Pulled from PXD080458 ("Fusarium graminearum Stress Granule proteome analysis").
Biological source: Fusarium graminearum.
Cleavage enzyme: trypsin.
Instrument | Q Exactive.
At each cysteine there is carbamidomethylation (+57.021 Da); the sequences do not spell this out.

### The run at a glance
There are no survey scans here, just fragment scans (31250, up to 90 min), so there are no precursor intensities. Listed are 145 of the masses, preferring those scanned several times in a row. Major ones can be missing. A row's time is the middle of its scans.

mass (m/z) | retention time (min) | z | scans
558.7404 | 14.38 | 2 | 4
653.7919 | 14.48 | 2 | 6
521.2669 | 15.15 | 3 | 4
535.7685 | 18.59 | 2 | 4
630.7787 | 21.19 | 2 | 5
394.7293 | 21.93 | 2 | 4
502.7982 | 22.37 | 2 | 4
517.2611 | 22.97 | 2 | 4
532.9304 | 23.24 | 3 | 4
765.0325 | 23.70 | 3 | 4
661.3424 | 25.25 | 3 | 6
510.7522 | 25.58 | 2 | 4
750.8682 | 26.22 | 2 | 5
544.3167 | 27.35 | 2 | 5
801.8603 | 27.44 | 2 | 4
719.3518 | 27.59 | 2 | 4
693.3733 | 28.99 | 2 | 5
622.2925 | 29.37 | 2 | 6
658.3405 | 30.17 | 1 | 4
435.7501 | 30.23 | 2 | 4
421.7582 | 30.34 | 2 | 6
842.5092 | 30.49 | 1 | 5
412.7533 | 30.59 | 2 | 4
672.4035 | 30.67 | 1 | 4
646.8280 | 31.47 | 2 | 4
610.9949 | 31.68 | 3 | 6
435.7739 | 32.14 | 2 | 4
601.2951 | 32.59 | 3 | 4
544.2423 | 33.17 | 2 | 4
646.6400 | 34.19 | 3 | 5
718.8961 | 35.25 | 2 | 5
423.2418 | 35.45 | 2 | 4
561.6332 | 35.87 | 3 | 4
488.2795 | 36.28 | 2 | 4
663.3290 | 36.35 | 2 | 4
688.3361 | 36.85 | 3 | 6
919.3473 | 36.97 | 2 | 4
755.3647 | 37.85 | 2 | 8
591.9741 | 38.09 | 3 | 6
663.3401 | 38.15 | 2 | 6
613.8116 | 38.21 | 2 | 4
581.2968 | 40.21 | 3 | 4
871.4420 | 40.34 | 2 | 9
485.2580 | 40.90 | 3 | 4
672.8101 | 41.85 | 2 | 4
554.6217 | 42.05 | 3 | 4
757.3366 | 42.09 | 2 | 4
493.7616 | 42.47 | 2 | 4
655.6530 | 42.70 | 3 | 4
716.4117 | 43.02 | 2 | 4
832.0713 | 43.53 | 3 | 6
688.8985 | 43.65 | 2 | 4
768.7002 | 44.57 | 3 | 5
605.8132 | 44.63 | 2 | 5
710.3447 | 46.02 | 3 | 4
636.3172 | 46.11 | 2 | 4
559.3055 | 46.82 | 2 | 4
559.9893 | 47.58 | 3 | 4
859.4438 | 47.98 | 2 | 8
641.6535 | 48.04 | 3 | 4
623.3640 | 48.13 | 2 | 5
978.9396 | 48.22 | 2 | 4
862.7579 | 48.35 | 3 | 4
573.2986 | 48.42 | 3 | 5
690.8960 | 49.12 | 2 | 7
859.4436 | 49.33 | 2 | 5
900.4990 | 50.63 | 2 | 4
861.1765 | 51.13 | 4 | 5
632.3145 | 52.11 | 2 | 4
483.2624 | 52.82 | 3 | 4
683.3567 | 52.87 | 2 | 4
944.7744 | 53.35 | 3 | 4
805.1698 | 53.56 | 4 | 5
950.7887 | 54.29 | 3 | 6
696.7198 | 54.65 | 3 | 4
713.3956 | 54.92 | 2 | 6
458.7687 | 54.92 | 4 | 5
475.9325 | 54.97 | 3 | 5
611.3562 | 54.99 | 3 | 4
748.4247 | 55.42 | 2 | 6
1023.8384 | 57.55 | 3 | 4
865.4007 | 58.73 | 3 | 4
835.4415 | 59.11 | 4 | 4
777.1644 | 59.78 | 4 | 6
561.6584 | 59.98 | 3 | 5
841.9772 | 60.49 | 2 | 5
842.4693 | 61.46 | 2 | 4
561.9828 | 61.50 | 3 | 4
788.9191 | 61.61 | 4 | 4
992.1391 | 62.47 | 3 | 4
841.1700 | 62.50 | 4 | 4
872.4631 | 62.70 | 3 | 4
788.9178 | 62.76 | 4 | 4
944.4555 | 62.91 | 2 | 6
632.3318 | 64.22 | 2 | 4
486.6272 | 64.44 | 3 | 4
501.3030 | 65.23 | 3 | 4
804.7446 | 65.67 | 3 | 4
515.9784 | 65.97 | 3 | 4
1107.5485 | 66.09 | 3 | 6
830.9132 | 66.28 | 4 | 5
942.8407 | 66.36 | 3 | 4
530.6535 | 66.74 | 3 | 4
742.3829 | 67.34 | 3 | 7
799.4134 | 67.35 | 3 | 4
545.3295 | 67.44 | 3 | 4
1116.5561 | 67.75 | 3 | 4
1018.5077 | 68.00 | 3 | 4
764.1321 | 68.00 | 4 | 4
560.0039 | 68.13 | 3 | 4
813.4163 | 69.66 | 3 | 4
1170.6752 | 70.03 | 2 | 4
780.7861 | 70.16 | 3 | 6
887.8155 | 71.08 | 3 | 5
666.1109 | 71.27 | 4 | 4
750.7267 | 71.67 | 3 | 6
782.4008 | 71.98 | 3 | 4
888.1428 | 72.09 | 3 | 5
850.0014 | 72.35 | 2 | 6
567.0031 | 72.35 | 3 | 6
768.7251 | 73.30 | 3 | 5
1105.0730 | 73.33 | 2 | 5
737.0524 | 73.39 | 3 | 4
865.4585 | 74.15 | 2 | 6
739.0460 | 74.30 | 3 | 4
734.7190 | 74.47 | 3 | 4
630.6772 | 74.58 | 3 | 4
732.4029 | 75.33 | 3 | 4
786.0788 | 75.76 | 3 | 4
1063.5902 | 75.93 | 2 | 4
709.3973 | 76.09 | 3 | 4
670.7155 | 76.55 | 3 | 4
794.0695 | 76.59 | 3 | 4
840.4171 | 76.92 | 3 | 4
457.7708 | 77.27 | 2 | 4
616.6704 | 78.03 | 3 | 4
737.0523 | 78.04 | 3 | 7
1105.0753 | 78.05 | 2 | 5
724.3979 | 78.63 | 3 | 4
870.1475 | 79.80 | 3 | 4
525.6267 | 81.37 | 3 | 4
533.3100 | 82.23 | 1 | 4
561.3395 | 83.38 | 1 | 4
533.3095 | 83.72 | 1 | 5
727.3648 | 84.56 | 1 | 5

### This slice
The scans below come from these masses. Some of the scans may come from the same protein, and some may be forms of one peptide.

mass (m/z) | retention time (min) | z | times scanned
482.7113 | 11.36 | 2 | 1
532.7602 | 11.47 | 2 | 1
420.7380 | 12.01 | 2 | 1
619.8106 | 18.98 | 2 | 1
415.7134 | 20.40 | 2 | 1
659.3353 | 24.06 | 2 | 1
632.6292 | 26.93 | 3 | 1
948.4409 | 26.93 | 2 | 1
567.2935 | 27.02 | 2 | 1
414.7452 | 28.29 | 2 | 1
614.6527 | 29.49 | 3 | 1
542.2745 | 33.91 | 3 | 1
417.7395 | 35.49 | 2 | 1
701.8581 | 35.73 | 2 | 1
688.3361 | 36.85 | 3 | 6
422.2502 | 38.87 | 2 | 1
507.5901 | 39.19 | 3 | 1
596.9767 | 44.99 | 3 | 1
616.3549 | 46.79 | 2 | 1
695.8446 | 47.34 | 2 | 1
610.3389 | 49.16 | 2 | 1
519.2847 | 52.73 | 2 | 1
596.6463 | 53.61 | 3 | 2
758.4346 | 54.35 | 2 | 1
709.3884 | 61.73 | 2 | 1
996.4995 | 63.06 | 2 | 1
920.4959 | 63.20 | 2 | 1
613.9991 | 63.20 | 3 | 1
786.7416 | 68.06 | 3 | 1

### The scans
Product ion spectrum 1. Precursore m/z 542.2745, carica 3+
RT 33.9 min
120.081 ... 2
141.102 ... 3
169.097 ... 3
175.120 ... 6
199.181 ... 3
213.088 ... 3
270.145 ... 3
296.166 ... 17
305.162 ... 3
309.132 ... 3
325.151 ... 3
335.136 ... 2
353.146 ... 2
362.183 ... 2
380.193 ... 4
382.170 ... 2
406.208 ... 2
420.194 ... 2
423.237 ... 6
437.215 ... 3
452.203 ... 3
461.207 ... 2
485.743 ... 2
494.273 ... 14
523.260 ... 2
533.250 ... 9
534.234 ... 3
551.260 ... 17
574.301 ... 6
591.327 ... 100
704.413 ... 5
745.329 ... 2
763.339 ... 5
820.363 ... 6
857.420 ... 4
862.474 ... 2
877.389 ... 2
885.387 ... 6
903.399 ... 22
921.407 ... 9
Peak annotations: 120.081 [F immonium], 141.102 [int. PA-CO], 169.097 [int. PA], 175.120 [y1], 213.088 [int. PD], 270.145 [int. PAT], 296.166 [y5 2+], 305.162 [y2-NH3], 309.132 [int. HGN], 362.183 [b3-H2O], 380.193 [b3], 382.170 [b7 2+], 406.208 [y3-NH3], 423.237 [y3], 437.215 [b4], 452.203 [b9-H2O 2+], 461.207 [b9 2+], 494.273 [y4], 523.260 [a5], 533.250 [b5-H2O], 534.234 [b5-NH3], 551.260 [b5], 574.301 [y5-NH3], 591.327 [y5], 704.413 [y6], 745.329 [b7-H2O], 763.339 [b7], 820.363 [b8], 862.474 [y8], 903.399 [b9-H2O], 921.407 [b9]
Possible peptides:
1. ELHGNPDGTIPATFR: confident, 99%

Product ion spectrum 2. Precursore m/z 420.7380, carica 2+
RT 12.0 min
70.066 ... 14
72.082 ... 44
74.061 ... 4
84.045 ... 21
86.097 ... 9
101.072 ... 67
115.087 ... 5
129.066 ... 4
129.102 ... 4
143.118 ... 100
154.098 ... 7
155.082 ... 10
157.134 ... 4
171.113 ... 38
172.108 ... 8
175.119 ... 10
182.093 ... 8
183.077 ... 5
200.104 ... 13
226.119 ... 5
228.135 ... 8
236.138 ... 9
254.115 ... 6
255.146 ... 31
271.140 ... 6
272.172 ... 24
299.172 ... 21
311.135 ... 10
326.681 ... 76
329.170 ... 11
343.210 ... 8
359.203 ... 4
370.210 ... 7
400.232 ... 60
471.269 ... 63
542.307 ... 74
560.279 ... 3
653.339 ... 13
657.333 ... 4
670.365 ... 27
Peak annotations: 70.066 [P immonium], 72.082 [V immonium], 84.045 [Q-NH3 immonium], 101.072 [Q immonium], 129.066 [int. AG], 143.118 [a2], 171.113 [b2], 172.108 [int. QA-CO], 175.119 [y1], 200.104 [int. QA], 226.119 [int. GAP], 228.135 [int. VQ], 236.138 [y5 2+], 255.146 [y2-NH3], 271.140 [int. QAA], 272.172 [y2], 299.172 [b3], 343.210 [y3], 370.210 [b4], 400.232 [y4], 471.269 [y5], 542.307 [y6], 653.339 [y7-NH3], 670.365 [y7]
Possible peptides:
1. AVQAAGAPR: confident, 99%

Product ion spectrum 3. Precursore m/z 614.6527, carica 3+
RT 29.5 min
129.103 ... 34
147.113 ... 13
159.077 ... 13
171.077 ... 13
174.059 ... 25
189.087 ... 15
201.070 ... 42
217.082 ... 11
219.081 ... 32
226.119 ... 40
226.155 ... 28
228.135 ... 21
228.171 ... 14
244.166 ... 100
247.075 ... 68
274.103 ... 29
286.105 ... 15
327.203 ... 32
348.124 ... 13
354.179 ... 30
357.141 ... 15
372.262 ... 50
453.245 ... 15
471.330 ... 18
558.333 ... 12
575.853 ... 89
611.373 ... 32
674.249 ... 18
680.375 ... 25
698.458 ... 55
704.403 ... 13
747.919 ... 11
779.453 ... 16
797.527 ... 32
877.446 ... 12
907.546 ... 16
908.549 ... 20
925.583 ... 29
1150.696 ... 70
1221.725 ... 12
Peak annotations: 129.103 [y1-H2O], 147.113 [y1], 159.077 [int. SA], 171.077 [int. TS-H2O], 189.087 [int. TS], 217.082 [int. DT], 219.081 [a2], 226.119 [int. PQ], 226.155 [y2-H2O], 228.135 [int. QV], 228.171 [int. VK], 244.166 [y2], 247.075 [b2], 274.103 [int. SAD], 327.203 [int. VNI], 348.124 [b3], 354.179 [int. PQQ], 372.262 [y3], 453.245 [int. PQQV], 471.330 [y4], 575.853 [y10 2+], 611.373 [y11 2+], 674.249 [b7-H2O], 680.375 [int. PQQVNI], 698.458 [y6], 704.403 [y13 2+], 747.919 [y14 2+], 797.527 [y7], 925.583 [y8], 1150.696 [y10], 1221.725 [y11]
Possible peptides:
1. MDTSADAPQQVNIVKPK: confident, 99%

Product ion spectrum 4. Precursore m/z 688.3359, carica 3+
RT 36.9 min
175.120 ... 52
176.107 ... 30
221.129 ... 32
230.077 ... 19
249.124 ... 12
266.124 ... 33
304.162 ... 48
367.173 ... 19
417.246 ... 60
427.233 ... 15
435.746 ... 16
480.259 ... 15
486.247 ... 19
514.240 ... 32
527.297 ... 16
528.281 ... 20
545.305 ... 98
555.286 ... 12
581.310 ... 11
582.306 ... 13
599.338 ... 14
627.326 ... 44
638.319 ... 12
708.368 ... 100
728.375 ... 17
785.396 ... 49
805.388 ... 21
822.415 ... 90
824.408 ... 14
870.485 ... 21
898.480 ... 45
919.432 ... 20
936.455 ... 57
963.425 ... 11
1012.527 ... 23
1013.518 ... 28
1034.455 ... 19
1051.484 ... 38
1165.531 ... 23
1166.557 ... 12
Peak annotations: none made
Possible peptides: no peptide assigned

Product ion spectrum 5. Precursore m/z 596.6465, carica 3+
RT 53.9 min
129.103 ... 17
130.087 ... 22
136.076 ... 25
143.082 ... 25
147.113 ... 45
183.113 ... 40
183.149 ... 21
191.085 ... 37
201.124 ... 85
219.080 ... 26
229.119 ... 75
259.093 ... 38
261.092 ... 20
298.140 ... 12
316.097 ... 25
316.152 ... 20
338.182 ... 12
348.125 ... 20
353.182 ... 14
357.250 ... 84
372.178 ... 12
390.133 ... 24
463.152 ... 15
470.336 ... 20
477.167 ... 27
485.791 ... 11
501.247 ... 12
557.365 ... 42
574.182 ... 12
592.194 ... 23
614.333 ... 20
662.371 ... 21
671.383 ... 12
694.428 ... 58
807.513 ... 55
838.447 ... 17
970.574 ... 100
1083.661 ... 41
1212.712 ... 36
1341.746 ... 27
Peak annotations: none made
Possible peptides: none found

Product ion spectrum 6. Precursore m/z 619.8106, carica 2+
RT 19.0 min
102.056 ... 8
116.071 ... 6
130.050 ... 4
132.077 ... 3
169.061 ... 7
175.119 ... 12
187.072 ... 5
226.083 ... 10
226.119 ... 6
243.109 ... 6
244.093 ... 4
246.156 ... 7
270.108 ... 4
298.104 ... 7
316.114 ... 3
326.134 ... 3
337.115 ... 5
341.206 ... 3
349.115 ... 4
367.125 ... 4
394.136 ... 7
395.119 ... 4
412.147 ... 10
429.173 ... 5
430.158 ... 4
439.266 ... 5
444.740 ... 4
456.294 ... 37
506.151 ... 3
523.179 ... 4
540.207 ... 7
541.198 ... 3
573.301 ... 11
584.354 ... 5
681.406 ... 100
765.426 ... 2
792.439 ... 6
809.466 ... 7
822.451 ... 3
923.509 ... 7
Peak annotations: 102.056 [a1], 169.061 [b2-H2O], 175.119 [y1], 187.072 [b2], 226.083 [int. EN-H2O], 226.119 [int. QP], 243.109 [int. NQ], 244.093 [int. EN], 246.156 [y2], 298.104 [b3-H2O], 316.114 [b3], 341.206 [y6 2+], 412.147 [b4-H2O], 429.173 [int. GENQ], 430.158 [b4], 439.266 [y4-NH3], 456.294 [y4], 540.207 [b5-H2O], 584.354 [y5], 681.406 [y6], 792.439 [y7-NH3], 809.466 [y7], 923.509 [y8]
Possible peptides:
1. EGENQPQPLAR: confident, 99%

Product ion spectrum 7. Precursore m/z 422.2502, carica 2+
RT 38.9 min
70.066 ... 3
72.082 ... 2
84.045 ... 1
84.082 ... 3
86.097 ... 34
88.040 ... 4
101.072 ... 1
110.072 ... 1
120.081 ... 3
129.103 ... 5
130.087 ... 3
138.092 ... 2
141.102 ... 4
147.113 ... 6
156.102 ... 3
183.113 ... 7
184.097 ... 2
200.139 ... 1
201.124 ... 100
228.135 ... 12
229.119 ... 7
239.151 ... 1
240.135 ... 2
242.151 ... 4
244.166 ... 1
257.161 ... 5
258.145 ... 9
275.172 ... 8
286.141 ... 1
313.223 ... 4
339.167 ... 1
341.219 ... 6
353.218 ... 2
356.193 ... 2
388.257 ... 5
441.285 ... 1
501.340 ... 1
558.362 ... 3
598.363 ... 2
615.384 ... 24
Peak annotations: 84.045 [Q-NH3 immonium], 84.082 [K-NH3 immonium], 86.097 [L/I immonium], 88.040 [a1], 101.072 [Q immonium], 129.103 [y1-H2O], 130.087 [y1-NH3], 147.113 [y1], 201.124 [a2], 228.135 [int. LGG], 229.119 [b2], 242.151 [int. LQ], 257.161 [y2-H2O], 258.145 [a3], 275.172 [y2], 286.141 [b3], 341.219 [int. LGGL], 388.257 [y3], 501.340 [y4], 558.362 [y5], 598.363 [y6-NH3], 615.384 [y6]
Possible peptides:
1. DLGGLLQK: confident, 99%

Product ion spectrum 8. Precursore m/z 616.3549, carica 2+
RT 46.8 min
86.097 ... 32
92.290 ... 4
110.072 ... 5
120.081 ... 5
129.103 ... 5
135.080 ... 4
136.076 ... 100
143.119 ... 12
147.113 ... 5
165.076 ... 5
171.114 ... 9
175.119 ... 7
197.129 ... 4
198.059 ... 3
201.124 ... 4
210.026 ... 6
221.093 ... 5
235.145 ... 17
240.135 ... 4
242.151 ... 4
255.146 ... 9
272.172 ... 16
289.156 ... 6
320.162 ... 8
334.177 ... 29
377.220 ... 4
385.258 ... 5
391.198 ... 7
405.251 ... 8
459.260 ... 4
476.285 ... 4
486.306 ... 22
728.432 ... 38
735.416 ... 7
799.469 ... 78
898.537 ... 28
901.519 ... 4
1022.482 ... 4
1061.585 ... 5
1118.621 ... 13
Peak annotations: 86.097 [L/I immonium], 136.076 [Y immonium], 143.119 [a2], 171.114 [b2], 175.119 [y1], 221.093 [int. GY], 255.146 [y2-NH3], 272.172 [y2], 320.162 [int. GYV], 334.177 [b3], 385.258 [y3], 391.198 [int. GYVA], 486.306 [y4], 728.432 [y6], 799.469 [y7], 898.537 [y8], 1118.621 [y10]
Possible peptides:
1. LGYVALETIPR: confident, 99%

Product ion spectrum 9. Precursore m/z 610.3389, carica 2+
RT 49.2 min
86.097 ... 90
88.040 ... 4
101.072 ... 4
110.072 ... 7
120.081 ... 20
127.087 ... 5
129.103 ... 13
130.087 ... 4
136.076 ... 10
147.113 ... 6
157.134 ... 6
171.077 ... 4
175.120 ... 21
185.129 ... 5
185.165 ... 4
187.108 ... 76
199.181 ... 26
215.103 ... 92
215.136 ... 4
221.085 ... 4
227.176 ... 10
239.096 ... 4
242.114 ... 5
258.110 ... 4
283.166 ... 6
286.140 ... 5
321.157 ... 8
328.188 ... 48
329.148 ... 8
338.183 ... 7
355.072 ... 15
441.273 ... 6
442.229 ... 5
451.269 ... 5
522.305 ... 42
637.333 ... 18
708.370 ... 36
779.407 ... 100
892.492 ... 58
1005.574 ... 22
Peak annotations: 86.097 [L/I immonium], 88.040 [a1], 136.076 [Y immonium], 157.134 [int. LA-CO], 175.120 [y1], 185.129 [int. LA], 187.108 [a2], 199.181 [int. LL-CO], 215.103 [b2], 227.176 [int. LL], 258.110 [int. AAD], 321.157 [y2-NH3], 328.188 [b3], 329.148 [int. AADA], 338.183 [y2], 441.273 [b4], 451.269 [y3], 522.305 [y4], 637.333 [y5], 708.370 [y6], 779.407 [y7], 892.492 [y8], 1005.574 [y9]
Possible peptides:
1. DVLLAADAIYR: confident, 99%

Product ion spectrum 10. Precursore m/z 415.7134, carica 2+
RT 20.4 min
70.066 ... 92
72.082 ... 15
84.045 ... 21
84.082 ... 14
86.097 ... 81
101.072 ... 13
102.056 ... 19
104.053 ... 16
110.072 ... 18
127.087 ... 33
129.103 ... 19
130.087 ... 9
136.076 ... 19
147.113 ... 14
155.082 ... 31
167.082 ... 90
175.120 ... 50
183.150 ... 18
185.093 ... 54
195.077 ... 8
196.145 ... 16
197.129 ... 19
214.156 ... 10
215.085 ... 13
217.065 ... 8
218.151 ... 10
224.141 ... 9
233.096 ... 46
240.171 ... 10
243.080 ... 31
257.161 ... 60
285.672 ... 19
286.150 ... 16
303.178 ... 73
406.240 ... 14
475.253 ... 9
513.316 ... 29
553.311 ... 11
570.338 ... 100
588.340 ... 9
Peak annotations: 70.066 [P immonium], 84.045 [E-H2O immonium], 86.097 [L/I immonium], 101.072 [Q immonium], 102.056 [a1], 104.053 [M immonium], 127.087 [int. GP-CO], 155.082 [int. GP], 175.120 [y1], 233.096 [a2], 243.080 [b2-H2O], 257.161 [y4 2+], 285.672 [y5 2+], 286.150 [y2-NH3], 303.178 [y2], 513.316 [y4], 553.311 [y5-NH3], 570.338 [y5]
Possible peptides:
1. EMGPIQR: fairly confident, 95%

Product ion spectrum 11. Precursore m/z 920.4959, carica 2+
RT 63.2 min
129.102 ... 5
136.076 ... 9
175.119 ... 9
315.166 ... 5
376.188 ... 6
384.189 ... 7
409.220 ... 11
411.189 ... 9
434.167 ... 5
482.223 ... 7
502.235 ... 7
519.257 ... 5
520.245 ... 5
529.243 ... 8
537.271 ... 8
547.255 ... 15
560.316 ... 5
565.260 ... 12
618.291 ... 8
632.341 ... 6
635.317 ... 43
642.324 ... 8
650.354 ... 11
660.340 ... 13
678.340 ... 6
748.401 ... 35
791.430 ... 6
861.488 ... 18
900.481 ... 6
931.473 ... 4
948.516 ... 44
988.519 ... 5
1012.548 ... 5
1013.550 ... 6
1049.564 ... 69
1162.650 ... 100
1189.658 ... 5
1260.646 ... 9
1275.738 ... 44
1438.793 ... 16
Peak annotations: 136.076 [Y immonium], 175.119 [y1], 315.166 [b4], 384.189 [b5-H2O], 409.220 [y3], 520.245 [y4-H2O], 537.271 [a6], 547.255 [b6-H2O], 565.260 [b6], 618.291 [y5-NH3], 635.317 [y5], 650.354 [a7], 660.340 [b7-H2O], 678.340 [b7], 748.401 [y6], 791.430 [b8], 861.488 [y7], 948.516 [y8], 1049.564 [y9], 1162.650 [y10], 1275.738 [y11], 1438.793 [y12]
Possible peptides:
1. LGSGSYILTSILPEAYR: confident, 99%

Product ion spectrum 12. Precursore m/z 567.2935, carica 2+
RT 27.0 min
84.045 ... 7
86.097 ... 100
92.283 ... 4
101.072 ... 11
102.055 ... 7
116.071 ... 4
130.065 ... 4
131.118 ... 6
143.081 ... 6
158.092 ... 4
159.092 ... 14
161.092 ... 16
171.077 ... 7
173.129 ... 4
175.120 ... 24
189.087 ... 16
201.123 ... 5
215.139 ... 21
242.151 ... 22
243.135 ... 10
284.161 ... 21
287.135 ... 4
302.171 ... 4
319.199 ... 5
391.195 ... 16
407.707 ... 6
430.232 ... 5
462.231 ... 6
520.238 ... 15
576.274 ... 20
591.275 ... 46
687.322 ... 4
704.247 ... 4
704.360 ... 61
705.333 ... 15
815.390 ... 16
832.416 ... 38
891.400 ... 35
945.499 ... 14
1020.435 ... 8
Peak annotations: 84.045 [E-H2O immonium], 86.097 [L/I immonium], 101.072 [Q immonium], 102.055 [E immonium], 158.092 [y1-NH3], 161.092 [a2], 171.077 [b2-H2O], 173.129 [int. SL-CO], 175.120 [y1], 189.087 [b2], 201.123 [int. SL], 242.151 [int. LQ], 284.161 [b3-H2O], 287.135 [y2-NH3], 302.171 [b3], 391.195 [y3], 407.707 [y7-H2O 2+], 430.232 [b4], 520.238 [y4], 591.275 [y5], 704.360 [y6], 815.390 [y7-NH3], 832.416 [y7], 945.499 [y8]
Possible peptides:
1. TSLQLAESER: confident, 99%
Likely interfering peptide: IEWENSAER, charge 2, m/z 567.27; its peaks: 243.135 [b2], 462.231 [y4], 576.274 [y5], 891.400 [y7], 1020.435 [y8]

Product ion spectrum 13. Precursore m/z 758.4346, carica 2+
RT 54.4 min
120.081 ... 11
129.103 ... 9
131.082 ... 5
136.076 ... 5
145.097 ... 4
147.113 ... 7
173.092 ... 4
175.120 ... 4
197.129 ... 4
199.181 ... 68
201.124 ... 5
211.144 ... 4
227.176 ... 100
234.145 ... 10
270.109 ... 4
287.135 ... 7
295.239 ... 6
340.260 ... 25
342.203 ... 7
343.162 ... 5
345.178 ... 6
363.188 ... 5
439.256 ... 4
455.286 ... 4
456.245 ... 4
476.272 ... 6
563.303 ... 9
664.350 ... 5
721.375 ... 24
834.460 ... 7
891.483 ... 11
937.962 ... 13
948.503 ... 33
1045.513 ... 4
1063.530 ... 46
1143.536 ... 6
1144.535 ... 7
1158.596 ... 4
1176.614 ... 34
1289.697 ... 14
Peak annotations: 129.103 [y1-H2O], 147.113 [y1], 199.181 [a2], 201.124 [int. SL], 227.176 [b2], 234.145 [y2], 340.260 [b3], 342.203 [int. ILD], 343.162 [int. LDGG], 345.178 [y3-H2O], 363.188 [y3], 455.286 [int. LILD], 476.272 [y4], 563.303 [y5], 664.350 [y6], 721.375 [y7], 834.460 [y8], 891.483 [y9], 948.503 [y10], 1045.513 [y11-H2O], 1063.530 [y11], 1158.596 [y12-H2O], 1176.614 [y12], 1289.697 [y13]
Possible peptides:
1. ILILDGGLGTSLESK: confident, 99%

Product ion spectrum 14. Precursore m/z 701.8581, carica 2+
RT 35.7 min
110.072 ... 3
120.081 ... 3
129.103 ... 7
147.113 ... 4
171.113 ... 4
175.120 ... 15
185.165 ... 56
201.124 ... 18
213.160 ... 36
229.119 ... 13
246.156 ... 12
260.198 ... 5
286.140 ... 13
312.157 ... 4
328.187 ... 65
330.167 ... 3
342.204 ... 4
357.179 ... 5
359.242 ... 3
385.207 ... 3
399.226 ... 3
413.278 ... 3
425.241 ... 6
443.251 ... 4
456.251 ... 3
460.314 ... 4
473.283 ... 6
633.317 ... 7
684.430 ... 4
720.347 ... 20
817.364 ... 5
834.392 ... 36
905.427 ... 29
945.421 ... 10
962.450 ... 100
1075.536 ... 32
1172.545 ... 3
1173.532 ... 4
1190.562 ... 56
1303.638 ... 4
Peak annotations: 171.113 [int. LG], 175.120 [y1], 185.165 [a2], 201.124 [int. LD-CO], 213.160 [b2], 229.119 [int. LD], 246.156 [y2], 286.140 [int. DLG], 328.187 [b3], 342.204 [int. LDL], 357.179 [int. DLGA], 359.242 [y3], 399.226 [int. LDLG], 473.283 [y4], 633.317 [y5], 720.347 [y6], 817.364 [y7-NH3], 834.392 [y7], 905.427 [y8], 945.421 [y9-NH3], 962.450 [y9], 1075.536 [y10], 1172.545 [y11-H2O], 1173.532 [y11-NH3], 1190.562 [y11], 1303.638 [y12]
Possible peptides:
1. VLDLGANSCNIAR: confident, 99%

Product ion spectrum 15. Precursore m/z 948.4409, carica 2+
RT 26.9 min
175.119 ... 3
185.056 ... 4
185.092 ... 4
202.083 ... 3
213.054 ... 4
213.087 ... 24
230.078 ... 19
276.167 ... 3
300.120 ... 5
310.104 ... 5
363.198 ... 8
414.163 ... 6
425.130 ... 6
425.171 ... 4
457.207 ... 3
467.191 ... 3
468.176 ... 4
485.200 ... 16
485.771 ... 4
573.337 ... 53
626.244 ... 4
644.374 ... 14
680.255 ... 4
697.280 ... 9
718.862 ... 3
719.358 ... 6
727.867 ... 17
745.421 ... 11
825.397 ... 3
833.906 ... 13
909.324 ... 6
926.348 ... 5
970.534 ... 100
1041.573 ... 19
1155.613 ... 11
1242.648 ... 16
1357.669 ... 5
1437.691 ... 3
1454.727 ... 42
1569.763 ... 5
Peak annotations: 175.119 [y1], 185.092 [int. PD-CO], 202.083 [a2], 213.087 [int. PD], 230.078 [b2], 276.167 [y2], 300.120 [int. PDS], 310.104 [b3-NH3], 363.198 [y3], 414.163 [int. PDSN], 425.130 [b4-NH3], 425.171 [int. PDPD], 485.200 [int. PDSNA], 485.771 [y9 2+], 573.337 [y5], 626.244 [int. PDPDSN], 644.374 [y6], 718.862 [y14-H2O 2+], 719.358 [y14-NH3 2+], 727.867 [y14 2+], 745.421 [y7], 825.397 [y16-NH3 2+], 833.906 [y16 2+], 909.324 [b9-NH3], 926.348 [b9], 970.534 [y9], 1041.573 [y10], 1155.613 [y11], 1242.648 [y12], 1357.669 [y13], 1437.691 [y14-NH3], 1454.727 [y14], 1569.763 [y15]
Possible peptides:
1. DNPDPDSNAPQTAPLSTR: confident, 99%

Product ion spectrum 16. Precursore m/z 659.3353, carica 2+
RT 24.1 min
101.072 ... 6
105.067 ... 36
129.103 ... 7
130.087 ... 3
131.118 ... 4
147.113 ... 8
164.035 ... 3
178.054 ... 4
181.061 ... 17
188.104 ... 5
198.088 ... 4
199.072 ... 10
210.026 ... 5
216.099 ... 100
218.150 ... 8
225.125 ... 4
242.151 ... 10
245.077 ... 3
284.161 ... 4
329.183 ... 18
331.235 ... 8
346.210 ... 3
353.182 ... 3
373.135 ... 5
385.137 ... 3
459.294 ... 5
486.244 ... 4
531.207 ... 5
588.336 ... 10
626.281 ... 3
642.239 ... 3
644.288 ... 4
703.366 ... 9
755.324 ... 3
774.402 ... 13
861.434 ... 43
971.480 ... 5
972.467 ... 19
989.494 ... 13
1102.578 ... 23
Peak annotations: 101.072 [Q immonium], 129.103 [y1-H2O], 130.087 [y1-NH3], 147.113 [y1], 188.104 [a2], 198.088 [b2-H2O], 199.072 [b2-NH3], 216.099 [b2], 218.150 [y2], 242.151 [int. QL], 245.077 [int. DE], 329.183 [b3], 331.235 [y3], 373.135 [int. DEQ], 459.294 [y4], 486.244 [y9-H2O 2+], 588.336 [y5], 703.366 [y6], 774.402 [y7], 861.434 [y8], 971.480 [y9-H2O], 972.467 [y9-NH3], 989.494 [y9], 1102.578 [y10]
Possible peptides:
1. SQLQSADEQLAK: confident, 99%

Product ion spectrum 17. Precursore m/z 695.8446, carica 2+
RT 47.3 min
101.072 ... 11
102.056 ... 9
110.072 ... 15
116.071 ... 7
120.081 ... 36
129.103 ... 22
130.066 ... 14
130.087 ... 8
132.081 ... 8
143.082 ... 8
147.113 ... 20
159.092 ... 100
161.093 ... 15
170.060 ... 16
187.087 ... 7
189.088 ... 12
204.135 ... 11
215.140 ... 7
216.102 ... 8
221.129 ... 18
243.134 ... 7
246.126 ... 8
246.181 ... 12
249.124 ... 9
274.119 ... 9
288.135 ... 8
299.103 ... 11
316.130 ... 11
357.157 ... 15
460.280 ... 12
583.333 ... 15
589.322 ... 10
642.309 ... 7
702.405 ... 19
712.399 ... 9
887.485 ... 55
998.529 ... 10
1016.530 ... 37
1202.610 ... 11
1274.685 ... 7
Peak annotations: 101.072 [Q immonium], 102.056 [E immonium], 129.103 [y1-H2O], 130.087 [y1-NH3], 147.113 [y1], 159.092 [W immonium], 161.093 [a2], 189.088 [b2], 215.140 [int. LE-CO], 243.134 [int. LE], 246.126 [int. SW-CO], 246.181 [y2], 274.119 [int. SW], 288.135 [int. WE-CO], 316.130 [int. WE], 357.157 [b3-H2O], 460.280 [y4], 589.322 [y5], 702.405 [y6], 887.485 [y8], 998.529 [y9-H2O], 1016.530 [y9], 1202.610 [y10]
Possible peptides:
1. TSWEGQLEDVVK: confident, 99%

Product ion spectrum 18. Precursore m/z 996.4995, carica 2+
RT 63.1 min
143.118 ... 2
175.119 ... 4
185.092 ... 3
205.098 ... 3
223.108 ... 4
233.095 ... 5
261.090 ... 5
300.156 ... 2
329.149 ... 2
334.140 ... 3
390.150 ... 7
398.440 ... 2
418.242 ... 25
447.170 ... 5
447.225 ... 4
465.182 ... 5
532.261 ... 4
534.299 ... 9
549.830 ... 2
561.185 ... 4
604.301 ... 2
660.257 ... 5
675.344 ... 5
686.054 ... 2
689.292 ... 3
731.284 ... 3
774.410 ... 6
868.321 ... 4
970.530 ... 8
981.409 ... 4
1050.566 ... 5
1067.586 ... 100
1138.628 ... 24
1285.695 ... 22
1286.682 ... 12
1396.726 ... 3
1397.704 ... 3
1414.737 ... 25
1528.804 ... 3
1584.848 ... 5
Peak annotations: 175.119 [y1], 205.098 [int. FG], 233.095 [a2], 261.090 [b2], 300.156 [int. GIE], 390.150 [b3-H2O], 418.242 [y4], 447.170 [b4-H2O], 447.225 [int. FGIE], 465.182 [b4], 534.299 [y11 2+], 604.301 [y6], 675.344 [y7], 689.292 [b6-H2O], 774.410 [y8], 970.530 [y10], 1050.566 [y11-NH3], 1067.586 [y11], 1138.628 [y12], 1285.695 [y13], 1396.726 [y14-H2O], 1397.704 [y14-NH3], 1414.737 [y14], 1584.848 [y16]
Possible peptides:
1. EMFGIEFAPPVVAADGSVR: confident, 99%

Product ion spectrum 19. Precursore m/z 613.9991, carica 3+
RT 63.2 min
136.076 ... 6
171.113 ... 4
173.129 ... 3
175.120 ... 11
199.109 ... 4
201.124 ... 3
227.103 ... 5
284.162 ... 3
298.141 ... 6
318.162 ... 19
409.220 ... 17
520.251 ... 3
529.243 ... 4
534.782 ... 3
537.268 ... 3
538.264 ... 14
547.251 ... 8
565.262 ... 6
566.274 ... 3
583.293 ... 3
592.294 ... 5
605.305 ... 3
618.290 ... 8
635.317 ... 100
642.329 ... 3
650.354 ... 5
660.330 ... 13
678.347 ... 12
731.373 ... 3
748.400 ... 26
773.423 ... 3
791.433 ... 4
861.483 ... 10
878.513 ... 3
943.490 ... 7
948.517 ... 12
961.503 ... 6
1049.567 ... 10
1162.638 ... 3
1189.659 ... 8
Same neutral mass as scan 11, in a different charge state and at about the same time. Shared peaks include scan 11's b8, y1, y3, y5, y6, y7, y8 and y9.
Peak annotations: 136.076 [Y immonium], 171.113 [b2], 173.129 [int. SI-CO], 175.120 [y1], 199.109 [int. PE-CO], 201.124 [int. SI], 227.103 [int. PE], 298.141 [int. PEA], 318.162 [y5 2+], 409.220 [y3], 520.251 [y4-H2O], 537.268 [a6], 538.264 [y4], 547.251 [b6-H2O], 565.262 [b6], 618.290 [y5-NH3], 635.317 [y5], 650.354 [a7], 660.330 [b7-H2O], 678.347 [b7], 731.373 [y6-NH3], 748.400 [y6], 773.423 [b8-H2O], 791.433 [b8], 861.483 [y7], 948.517 [y8], 961.503 [b10-H2O], 1049.567 [y9]
Possible peptides:
1. LGSGSYILTSILPEAYR: confident, 99%

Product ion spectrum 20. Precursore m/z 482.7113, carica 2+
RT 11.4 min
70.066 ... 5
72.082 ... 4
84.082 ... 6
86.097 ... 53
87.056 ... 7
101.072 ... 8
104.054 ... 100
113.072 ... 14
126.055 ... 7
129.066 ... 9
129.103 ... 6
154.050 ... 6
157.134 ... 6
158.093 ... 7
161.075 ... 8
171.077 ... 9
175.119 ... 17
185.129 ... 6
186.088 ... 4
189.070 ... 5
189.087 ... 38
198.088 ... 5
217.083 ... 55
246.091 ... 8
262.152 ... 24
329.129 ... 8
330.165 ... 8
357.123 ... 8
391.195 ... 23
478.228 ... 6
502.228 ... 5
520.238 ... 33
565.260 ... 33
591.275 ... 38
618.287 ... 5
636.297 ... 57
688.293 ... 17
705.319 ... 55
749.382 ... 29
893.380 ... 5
Peak annotations: 87.056 [N immonium], 101.072 [a2], 104.054 [M immonium], 129.066 [b2], 158.093 [y1-NH3], 161.075 [int. GM-CO], 175.119 [y1], 186.088 [int. NA], 189.070 [int. GM], 246.091 [int. MN], 262.152 [y2], 357.123 [b4-NH3], 391.195 [y3], 502.228 [y4-H2O], 520.238 [y4], 591.275 [y5], 688.293 [y6-NH3], 705.319 [y6], 893.380 [y8]
Possible peptides:
1. AGMNAEESR: confident, 99%
Likely interfering peptide: SEIASSSER, charge 2, m/z 483.23; its peaks: 217.083 [b2], 330.165 [b3], 478.228 [y4], 565.260 [y5], 636.297 [y6], 749.382 [y7]

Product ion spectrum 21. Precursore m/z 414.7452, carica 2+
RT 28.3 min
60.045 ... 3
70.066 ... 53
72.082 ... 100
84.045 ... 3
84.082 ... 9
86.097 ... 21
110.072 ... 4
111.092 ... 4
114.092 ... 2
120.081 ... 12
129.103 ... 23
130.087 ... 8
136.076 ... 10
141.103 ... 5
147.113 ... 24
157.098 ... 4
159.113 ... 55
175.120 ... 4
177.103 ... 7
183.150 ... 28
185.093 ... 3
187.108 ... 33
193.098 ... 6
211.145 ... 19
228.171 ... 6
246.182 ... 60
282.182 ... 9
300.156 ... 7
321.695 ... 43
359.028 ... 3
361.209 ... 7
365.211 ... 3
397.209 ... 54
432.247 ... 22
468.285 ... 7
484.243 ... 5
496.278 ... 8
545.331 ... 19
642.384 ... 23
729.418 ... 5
Peak annotations: 60.045 [S immonium], 70.066 [P immonium], 72.082 [V immonium], 84.082 [K-NH3 immonium], 86.097 [L/I immonium], 129.103 [y1-H2O], 130.087 [y1-NH3], 147.113 [y1], 157.098 [int. SP-CO], 159.113 [a2], 183.150 [int. PL-CO], 185.093 [int. SP], 187.108 [b2], 211.145 [int. PL], 228.171 [y2-H2O], 246.182 [y2], 282.182 [int. PLA], 300.156 [int. LAD], 321.695 [y6 2+], 361.209 [y3], 365.211 [y7 2+], 397.209 [int. PLAD], 432.247 [y4], 468.285 [b5], 496.278 [int. PLADV], 545.331 [y5], 642.384 [y6], 729.418 [y7]
Possible peptides:
1. VSPLADVK: confident, 99%

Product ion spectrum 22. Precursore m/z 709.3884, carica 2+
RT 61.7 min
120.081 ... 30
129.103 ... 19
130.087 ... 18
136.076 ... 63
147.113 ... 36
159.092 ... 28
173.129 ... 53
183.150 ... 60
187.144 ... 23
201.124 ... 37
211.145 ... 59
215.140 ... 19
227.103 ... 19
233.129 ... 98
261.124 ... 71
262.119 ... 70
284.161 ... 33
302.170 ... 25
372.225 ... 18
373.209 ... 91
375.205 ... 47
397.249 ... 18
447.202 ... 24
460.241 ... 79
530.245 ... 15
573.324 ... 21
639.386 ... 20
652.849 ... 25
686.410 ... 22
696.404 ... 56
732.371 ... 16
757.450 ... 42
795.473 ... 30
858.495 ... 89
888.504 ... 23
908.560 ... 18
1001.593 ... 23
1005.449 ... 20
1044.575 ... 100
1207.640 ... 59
Peak annotations: 129.103 [y1-H2O], 130.087 [y1-NH3], 136.076 [Y immonium], 147.113 [y1], 159.092 [W immonium], 173.129 [int. LS-CO], 183.150 [a2], 201.124 [int. LS], 211.145 [b2], 227.103 [int. PE], 233.129 [int. PY-CO], 261.124 [int. PY], 373.209 [y3], 447.202 [int. PYW], 460.241 [y4], 573.324 [y5], 652.849 [y11 2+], 686.410 [y6], 732.371 [b6], 757.450 [y7], 858.495 [y8], 1044.575 [y9], 1207.640 [y10]
Possible peptides:
1. LPYWTALLSPEK: confident, 99%

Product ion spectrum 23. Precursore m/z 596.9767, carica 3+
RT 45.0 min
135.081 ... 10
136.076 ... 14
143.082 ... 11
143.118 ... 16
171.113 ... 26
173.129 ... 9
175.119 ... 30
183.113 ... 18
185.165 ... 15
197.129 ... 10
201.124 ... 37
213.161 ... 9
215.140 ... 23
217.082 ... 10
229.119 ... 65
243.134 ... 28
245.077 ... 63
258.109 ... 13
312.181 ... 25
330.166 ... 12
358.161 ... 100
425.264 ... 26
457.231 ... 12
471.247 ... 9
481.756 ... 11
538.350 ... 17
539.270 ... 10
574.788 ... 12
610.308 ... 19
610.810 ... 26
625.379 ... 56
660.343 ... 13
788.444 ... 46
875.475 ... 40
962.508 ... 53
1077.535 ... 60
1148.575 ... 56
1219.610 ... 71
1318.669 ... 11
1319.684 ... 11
Peak annotations: 136.076 [Y immonium], 143.082 [int. AA], 143.118 [int. VA-CO], 171.113 [int. VA], 175.119 [y1], 185.165 [int. LV-CO], 201.124 [a2], 213.161 [int. LV], 215.140 [int. EL-CO], 217.082 [int. DE-CO], 229.119 [b2], 243.134 [int. EL], 245.077 [int. DE], 258.109 [int. AAD], 312.181 [y2], 330.166 [a3], 358.161 [b3], 425.264 [y3], 457.231 [int. DELV], 471.247 [b4], 481.756 [y8 2+], 538.350 [y4], 539.270 [y9 2+], 574.788 [y10 2+], 610.308 [y11 2+], 610.810 [y11 2+ 13C], 625.379 [y5], 788.444 [y6], 875.475 [y7], 962.508 [y8], 1077.535 [y9], 1148.575 [y10], 1219.610 [y11], 1318.669 [y12]
Possible peptides:
1. IDELVAADSSYSLLHR: confident, 99%

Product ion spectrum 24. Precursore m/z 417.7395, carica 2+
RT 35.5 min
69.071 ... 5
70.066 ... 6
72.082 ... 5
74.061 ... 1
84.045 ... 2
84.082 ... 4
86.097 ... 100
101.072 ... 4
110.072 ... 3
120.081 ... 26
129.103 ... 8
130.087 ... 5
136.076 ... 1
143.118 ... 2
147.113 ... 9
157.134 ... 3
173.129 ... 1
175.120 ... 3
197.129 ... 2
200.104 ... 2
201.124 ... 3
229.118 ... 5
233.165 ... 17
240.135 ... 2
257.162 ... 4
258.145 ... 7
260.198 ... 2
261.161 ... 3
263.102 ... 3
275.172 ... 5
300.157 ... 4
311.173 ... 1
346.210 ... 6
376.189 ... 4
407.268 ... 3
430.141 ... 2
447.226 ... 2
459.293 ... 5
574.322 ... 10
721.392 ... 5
Peak annotations: 84.045 [Q-NH3 immonium], 84.082 [K-NH3 immonium], 86.097 [L/I immonium], 101.072 [Q immonium], 120.081 [F immonium], 129.103 [y1-H2O], 130.087 [y1-NH3], 147.113 [y1], 200.104 [int. AQ], 201.124 [int. DL-CO], 229.118 [int. DL], 233.165 [a2], 257.162 [y2-H2O], 258.145 [y2-NH3], 261.161 [b2], 263.102 [int. FD], 275.172 [y2], 300.157 [int. DLA], 346.210 [y3], 376.189 [b3], 447.226 [int. FDLA], 459.293 [y4], 574.322 [y5], 721.392 [y6]
Possible peptides:
1. IFDLAQK: confident, 99%

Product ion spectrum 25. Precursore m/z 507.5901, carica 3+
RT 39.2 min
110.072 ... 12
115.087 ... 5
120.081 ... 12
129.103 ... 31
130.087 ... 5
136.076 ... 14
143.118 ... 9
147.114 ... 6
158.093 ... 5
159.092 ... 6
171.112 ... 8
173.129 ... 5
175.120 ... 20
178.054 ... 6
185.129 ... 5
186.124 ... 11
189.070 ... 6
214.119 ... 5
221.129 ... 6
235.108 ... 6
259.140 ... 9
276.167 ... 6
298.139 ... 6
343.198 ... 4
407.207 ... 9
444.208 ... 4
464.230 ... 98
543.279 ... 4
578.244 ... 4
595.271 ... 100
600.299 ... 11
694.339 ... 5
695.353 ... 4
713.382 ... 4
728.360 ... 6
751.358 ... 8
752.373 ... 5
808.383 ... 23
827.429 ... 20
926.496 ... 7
Peak annotations: 143.118 [int. GL-CO], 158.093 [y1-NH3], 171.112 [int. GL], 175.120 [y1], 186.124 [b2], 189.070 [int. MG], 214.119 [int. GGV], 259.140 [y2-NH3], 276.167 [y2], 298.139 [y5 2+], 407.207 [y3], 444.208 [b4], 464.230 [y4], 543.279 [b5], 578.244 [y5-NH3], 595.271 [y5], 600.299 [b6], 694.339 [y6], 713.382 [b7], 751.358 [y7], 808.383 [y8], 827.429 [b9], 926.496 [b10]
Possible peptides:
1. GKEEVGLGGVMGMTR: confident, 98%

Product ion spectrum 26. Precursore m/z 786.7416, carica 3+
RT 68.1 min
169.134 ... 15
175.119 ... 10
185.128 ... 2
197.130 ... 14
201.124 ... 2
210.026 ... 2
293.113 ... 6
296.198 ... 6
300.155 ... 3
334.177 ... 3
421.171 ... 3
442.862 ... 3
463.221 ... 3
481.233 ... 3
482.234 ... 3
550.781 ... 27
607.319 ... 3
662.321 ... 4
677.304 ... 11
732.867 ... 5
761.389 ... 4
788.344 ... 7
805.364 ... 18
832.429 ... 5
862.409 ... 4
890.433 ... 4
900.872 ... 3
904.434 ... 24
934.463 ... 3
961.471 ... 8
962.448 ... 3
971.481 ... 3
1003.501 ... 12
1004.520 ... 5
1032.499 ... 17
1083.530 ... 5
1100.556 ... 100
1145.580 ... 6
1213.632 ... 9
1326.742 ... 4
Peak annotations: 169.134 [int. PV-CO], 175.119 [y1], 185.128 [int. AL], 197.130 [int. PV], 293.113 [int. YE], 296.198 [int. PVV], 300.155 [int. AVE], 334.177 [b3], 421.171 [int. YEQ], 463.221 [b4], 550.781 [y9 2+], 607.319 [y10 2+], 662.321 [b6], 677.304 [y5], 761.389 [b7], 788.344 [y6-NH3], 805.364 [y6], 890.433 [b8], 904.434 [y7], 961.471 [b9], 1003.501 [y8], 1004.520 [y18-NH3 2+], 1032.499 [b10], 1083.530 [y9-NH3], 1100.556 [y9], 1145.580 [b11], 1213.632 [y10], 1326.742 [y11]
Possible peptides:
1. GLYEQAVEAALLPVVQNCLDR: confident, 99%

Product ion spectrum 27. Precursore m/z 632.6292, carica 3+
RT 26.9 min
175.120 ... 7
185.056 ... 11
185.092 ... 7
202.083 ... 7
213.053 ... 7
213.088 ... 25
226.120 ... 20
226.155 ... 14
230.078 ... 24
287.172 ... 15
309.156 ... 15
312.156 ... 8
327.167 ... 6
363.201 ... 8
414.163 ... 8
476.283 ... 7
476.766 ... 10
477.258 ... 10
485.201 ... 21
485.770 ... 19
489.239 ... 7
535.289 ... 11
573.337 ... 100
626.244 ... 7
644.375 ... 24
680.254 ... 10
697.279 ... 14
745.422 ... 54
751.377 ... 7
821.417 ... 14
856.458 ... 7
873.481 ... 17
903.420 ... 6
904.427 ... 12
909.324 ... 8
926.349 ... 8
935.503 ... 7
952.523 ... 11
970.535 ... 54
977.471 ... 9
Same neutral mass as scan 15, in a different charge state and at about the same time. Recurring here: that scan's b9, y1, y3, y5, y6, y7, y9 and y9 2+.
Peak annotations: 175.120 [y1], 185.092 [int. PD-CO], 202.083 [a2], 213.053 [b2-NH3], 213.088 [int. PD], 226.120 [int. PQ], 230.078 [b2], 287.172 [y5 2+], 309.156 [int. PQT-H2O], 327.167 [int. PQT], 363.201 [y3], 414.163 [int. PDSN], 476.283 [y4], 476.766 [y9-H2O 2+], 477.258 [y9-NH3 2+], 485.201 [int. PDSNA], 485.770 [y9 2+], 573.337 [y5], 626.244 [int. PDPDSN], 644.375 [y6], 745.422 [y7], 856.458 [y8-NH3], 873.481 [y8], 909.324 [b9-NH3], 926.349 [b9], 952.523 [y9-H2O], 970.535 [y9]
Possible peptides:
1. DNPDPDSNAPQTAPLSTR: confident, 99%

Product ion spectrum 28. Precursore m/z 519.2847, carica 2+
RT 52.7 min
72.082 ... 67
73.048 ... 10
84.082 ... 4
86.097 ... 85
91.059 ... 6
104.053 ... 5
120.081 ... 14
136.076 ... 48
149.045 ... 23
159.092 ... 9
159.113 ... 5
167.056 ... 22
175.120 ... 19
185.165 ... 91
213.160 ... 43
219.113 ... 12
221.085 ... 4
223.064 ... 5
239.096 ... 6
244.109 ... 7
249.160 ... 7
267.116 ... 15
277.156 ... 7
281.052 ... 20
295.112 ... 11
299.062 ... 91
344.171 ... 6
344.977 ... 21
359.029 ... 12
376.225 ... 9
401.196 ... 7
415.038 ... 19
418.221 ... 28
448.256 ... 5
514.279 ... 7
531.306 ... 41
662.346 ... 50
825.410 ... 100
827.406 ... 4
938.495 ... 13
Peak annotations: 72.082 [V immonium], 86.097 [L/I immonium], 104.053 [M immonium], 136.076 [Y immonium], 159.092 [W immonium], 175.120 [y1], 185.165 [a2], 213.160 [b2], 244.109 [int. GW], 249.160 [int. LY-CO], 267.116 [int. YM-CO], 277.156 [int. LY], 295.112 [int. YM], 344.171 [y2-NH3], 376.225 [b3], 401.196 [y3-NH3], 418.221 [y3], 514.279 [y4-NH3], 531.306 [y4], 662.346 [y5], 825.410 [y6], 938.495 [y7]
Possible peptides:
1. VLYMIGWR: confident, 99%

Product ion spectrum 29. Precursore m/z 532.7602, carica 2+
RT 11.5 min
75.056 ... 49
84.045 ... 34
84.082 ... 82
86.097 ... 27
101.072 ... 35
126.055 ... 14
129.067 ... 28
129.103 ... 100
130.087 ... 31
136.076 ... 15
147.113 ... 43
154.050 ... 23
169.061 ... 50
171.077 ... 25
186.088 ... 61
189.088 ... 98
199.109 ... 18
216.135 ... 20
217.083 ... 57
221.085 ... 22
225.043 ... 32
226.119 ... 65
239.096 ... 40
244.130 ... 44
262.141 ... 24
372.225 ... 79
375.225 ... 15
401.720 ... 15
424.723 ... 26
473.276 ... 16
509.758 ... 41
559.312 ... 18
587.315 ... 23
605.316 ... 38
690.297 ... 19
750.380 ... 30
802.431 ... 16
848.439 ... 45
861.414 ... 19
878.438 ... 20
Peak annotations: none made
Possible peptides: unknown

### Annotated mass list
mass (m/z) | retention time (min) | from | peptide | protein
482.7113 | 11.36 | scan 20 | AGMNAEESR | Methyltransferase type 11 domain-containing protein (A0A4U9FD98)
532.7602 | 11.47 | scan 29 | unassigned | -
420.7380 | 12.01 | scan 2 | AVQAAGAPR | Methyltransferase type 11 domain-containing protein (A0A4U9FD98)
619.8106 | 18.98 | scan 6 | EGENQPQPLAR | Methyltransferase type 11 domain-containing protein (A0A4U9FD98)
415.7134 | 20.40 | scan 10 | EMGPIQR | Methyltransferase type 11 domain-containing protein (A0A4U9FD98)
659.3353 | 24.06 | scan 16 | SQLQSADEQLAK | MAGE domain-containing protein (A0A2H3GT96)
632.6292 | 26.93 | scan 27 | DNPDPDSNAPQTAPLSTR | Methyltransferase type 11 domain-containing protein (A0A4U9FD98)
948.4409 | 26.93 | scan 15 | DNPDPDSNAPQTAPLSTR | Methyltransferase type 11 domain-containing protein (A0A4U9FD98)
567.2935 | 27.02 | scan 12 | TSLQLAESER | Methyltransferase type 11 domain-containing protein (A0A4U9FD98)
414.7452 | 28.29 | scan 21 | VSPLADVK | Methyltransferase type 11 domain-containing protein (A0A4U9FD98)
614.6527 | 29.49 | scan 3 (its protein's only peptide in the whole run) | MDTSADAPQQVNIVKPK | RRM domain-containing protein (A0A4E9EGJ5) (rests on one peptide)
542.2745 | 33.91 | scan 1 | ELHGNPDGTIPATFR | Methyltransferase type 11 domain-containing protein (A0A4U9FD98)
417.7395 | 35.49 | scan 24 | IFDLAQK | MAGE domain-containing protein (A0A2H3GT96)
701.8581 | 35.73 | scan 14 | VLDLGANSCNIAR | Methyltransferase type 11 domain-containing protein (A0A4U9FD98)
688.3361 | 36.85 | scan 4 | unassigned | -
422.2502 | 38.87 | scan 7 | DLGGLLQK | Methyltransferase type 11 domain-containing protein (A0A4U9FD98)
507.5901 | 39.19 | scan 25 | GKEEVGLGGVMGMTR | MAGE domain-containing protein (A0A2H3GT96)
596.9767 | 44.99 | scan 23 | IDELVAADSSYSLLHR | Methyltransferase type 11 domain-containing protein (A0A4U9FD98)
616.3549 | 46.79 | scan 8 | LGYVALETIPR | Hcy-binding domain-containing protein (A0A2H3GWH8)
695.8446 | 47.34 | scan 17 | TSWEGQLEDVVK | Hcy-binding domain-containing protein (A0A2H3GWH8)
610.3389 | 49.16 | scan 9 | DVLLAADAIYR | Methyltransferase type 11 domain-containing protein (A0A4U9FD98)
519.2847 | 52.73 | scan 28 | VLYMIGWR | Methyltransferase type 11 domain-containing protein (A0A4U9FD98)
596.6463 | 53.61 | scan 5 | unassigned | -
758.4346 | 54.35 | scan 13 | ILILDGGLGTSLESK | Hcy-binding domain-containing protein (A0A2H3GWH8)
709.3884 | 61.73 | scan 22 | LPYWTALLSPEK | Hcy-binding domain-containing protein (A0A2H3GWH8)
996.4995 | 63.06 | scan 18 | EMFGIEFAPPVVAADGSVR | Phosphatidylethanolamine N-methyltransferase (A0A2H3HST1)
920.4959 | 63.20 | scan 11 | LGSGSYILTSILPEAYR | MAGE domain-containing protein (A0A2H3GT96)
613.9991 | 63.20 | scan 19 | LGSGSYILTSILPEAYR | MAGE domain-containing protein (A0A2H3GT96)
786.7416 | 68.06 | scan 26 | GLYEQAVEAALLPVVQNCLDR | Phosphatidylethanolamine N-methyltransferase (A0A2H3HST1)

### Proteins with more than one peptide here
- Scans 1, 2, 6, 7, 9, 10, 12, 14, 15, 20, 21, 23, 27 and 28: 13 peptides of Methyltransferase type 11 domain-containing protein (FUG_LOCUS258093, A0A4U9FD98, Gibberella zeae). These scans cover residues 35-43, 59-67, 94-106, 111-144, 221-230, 238-253 and 293-344 of its 358 residues.
- Scans 8, 13, 17 and 22: 4 peptides of Hcy-binding domain-containing protein (FUG_LOCUS306198, A0A2H3GWH8, Gibberella zeae). These scans cover residues 5-19, 160-170, 190-201 and 298-309 of its 341 residues.
- Scans 11, 16, 19, 24 and 25: 4 peptides of MAGE domain-containing protein (FUG_LOCUS18863, A0A2H3GT96, Gibberella zeae). These scans cover residues 48-59, 95-101, 137-153 and 251-265 of its 307 residues.
- Scans 18 and 26: 2 peptides of Phosphatidylethanolamine N-methyltransferase (FUG_LOCUS89324, A0A2H3HST1, Gibberella zeae). These scans cover residues 862-882 and 915-933 of its 970 residues.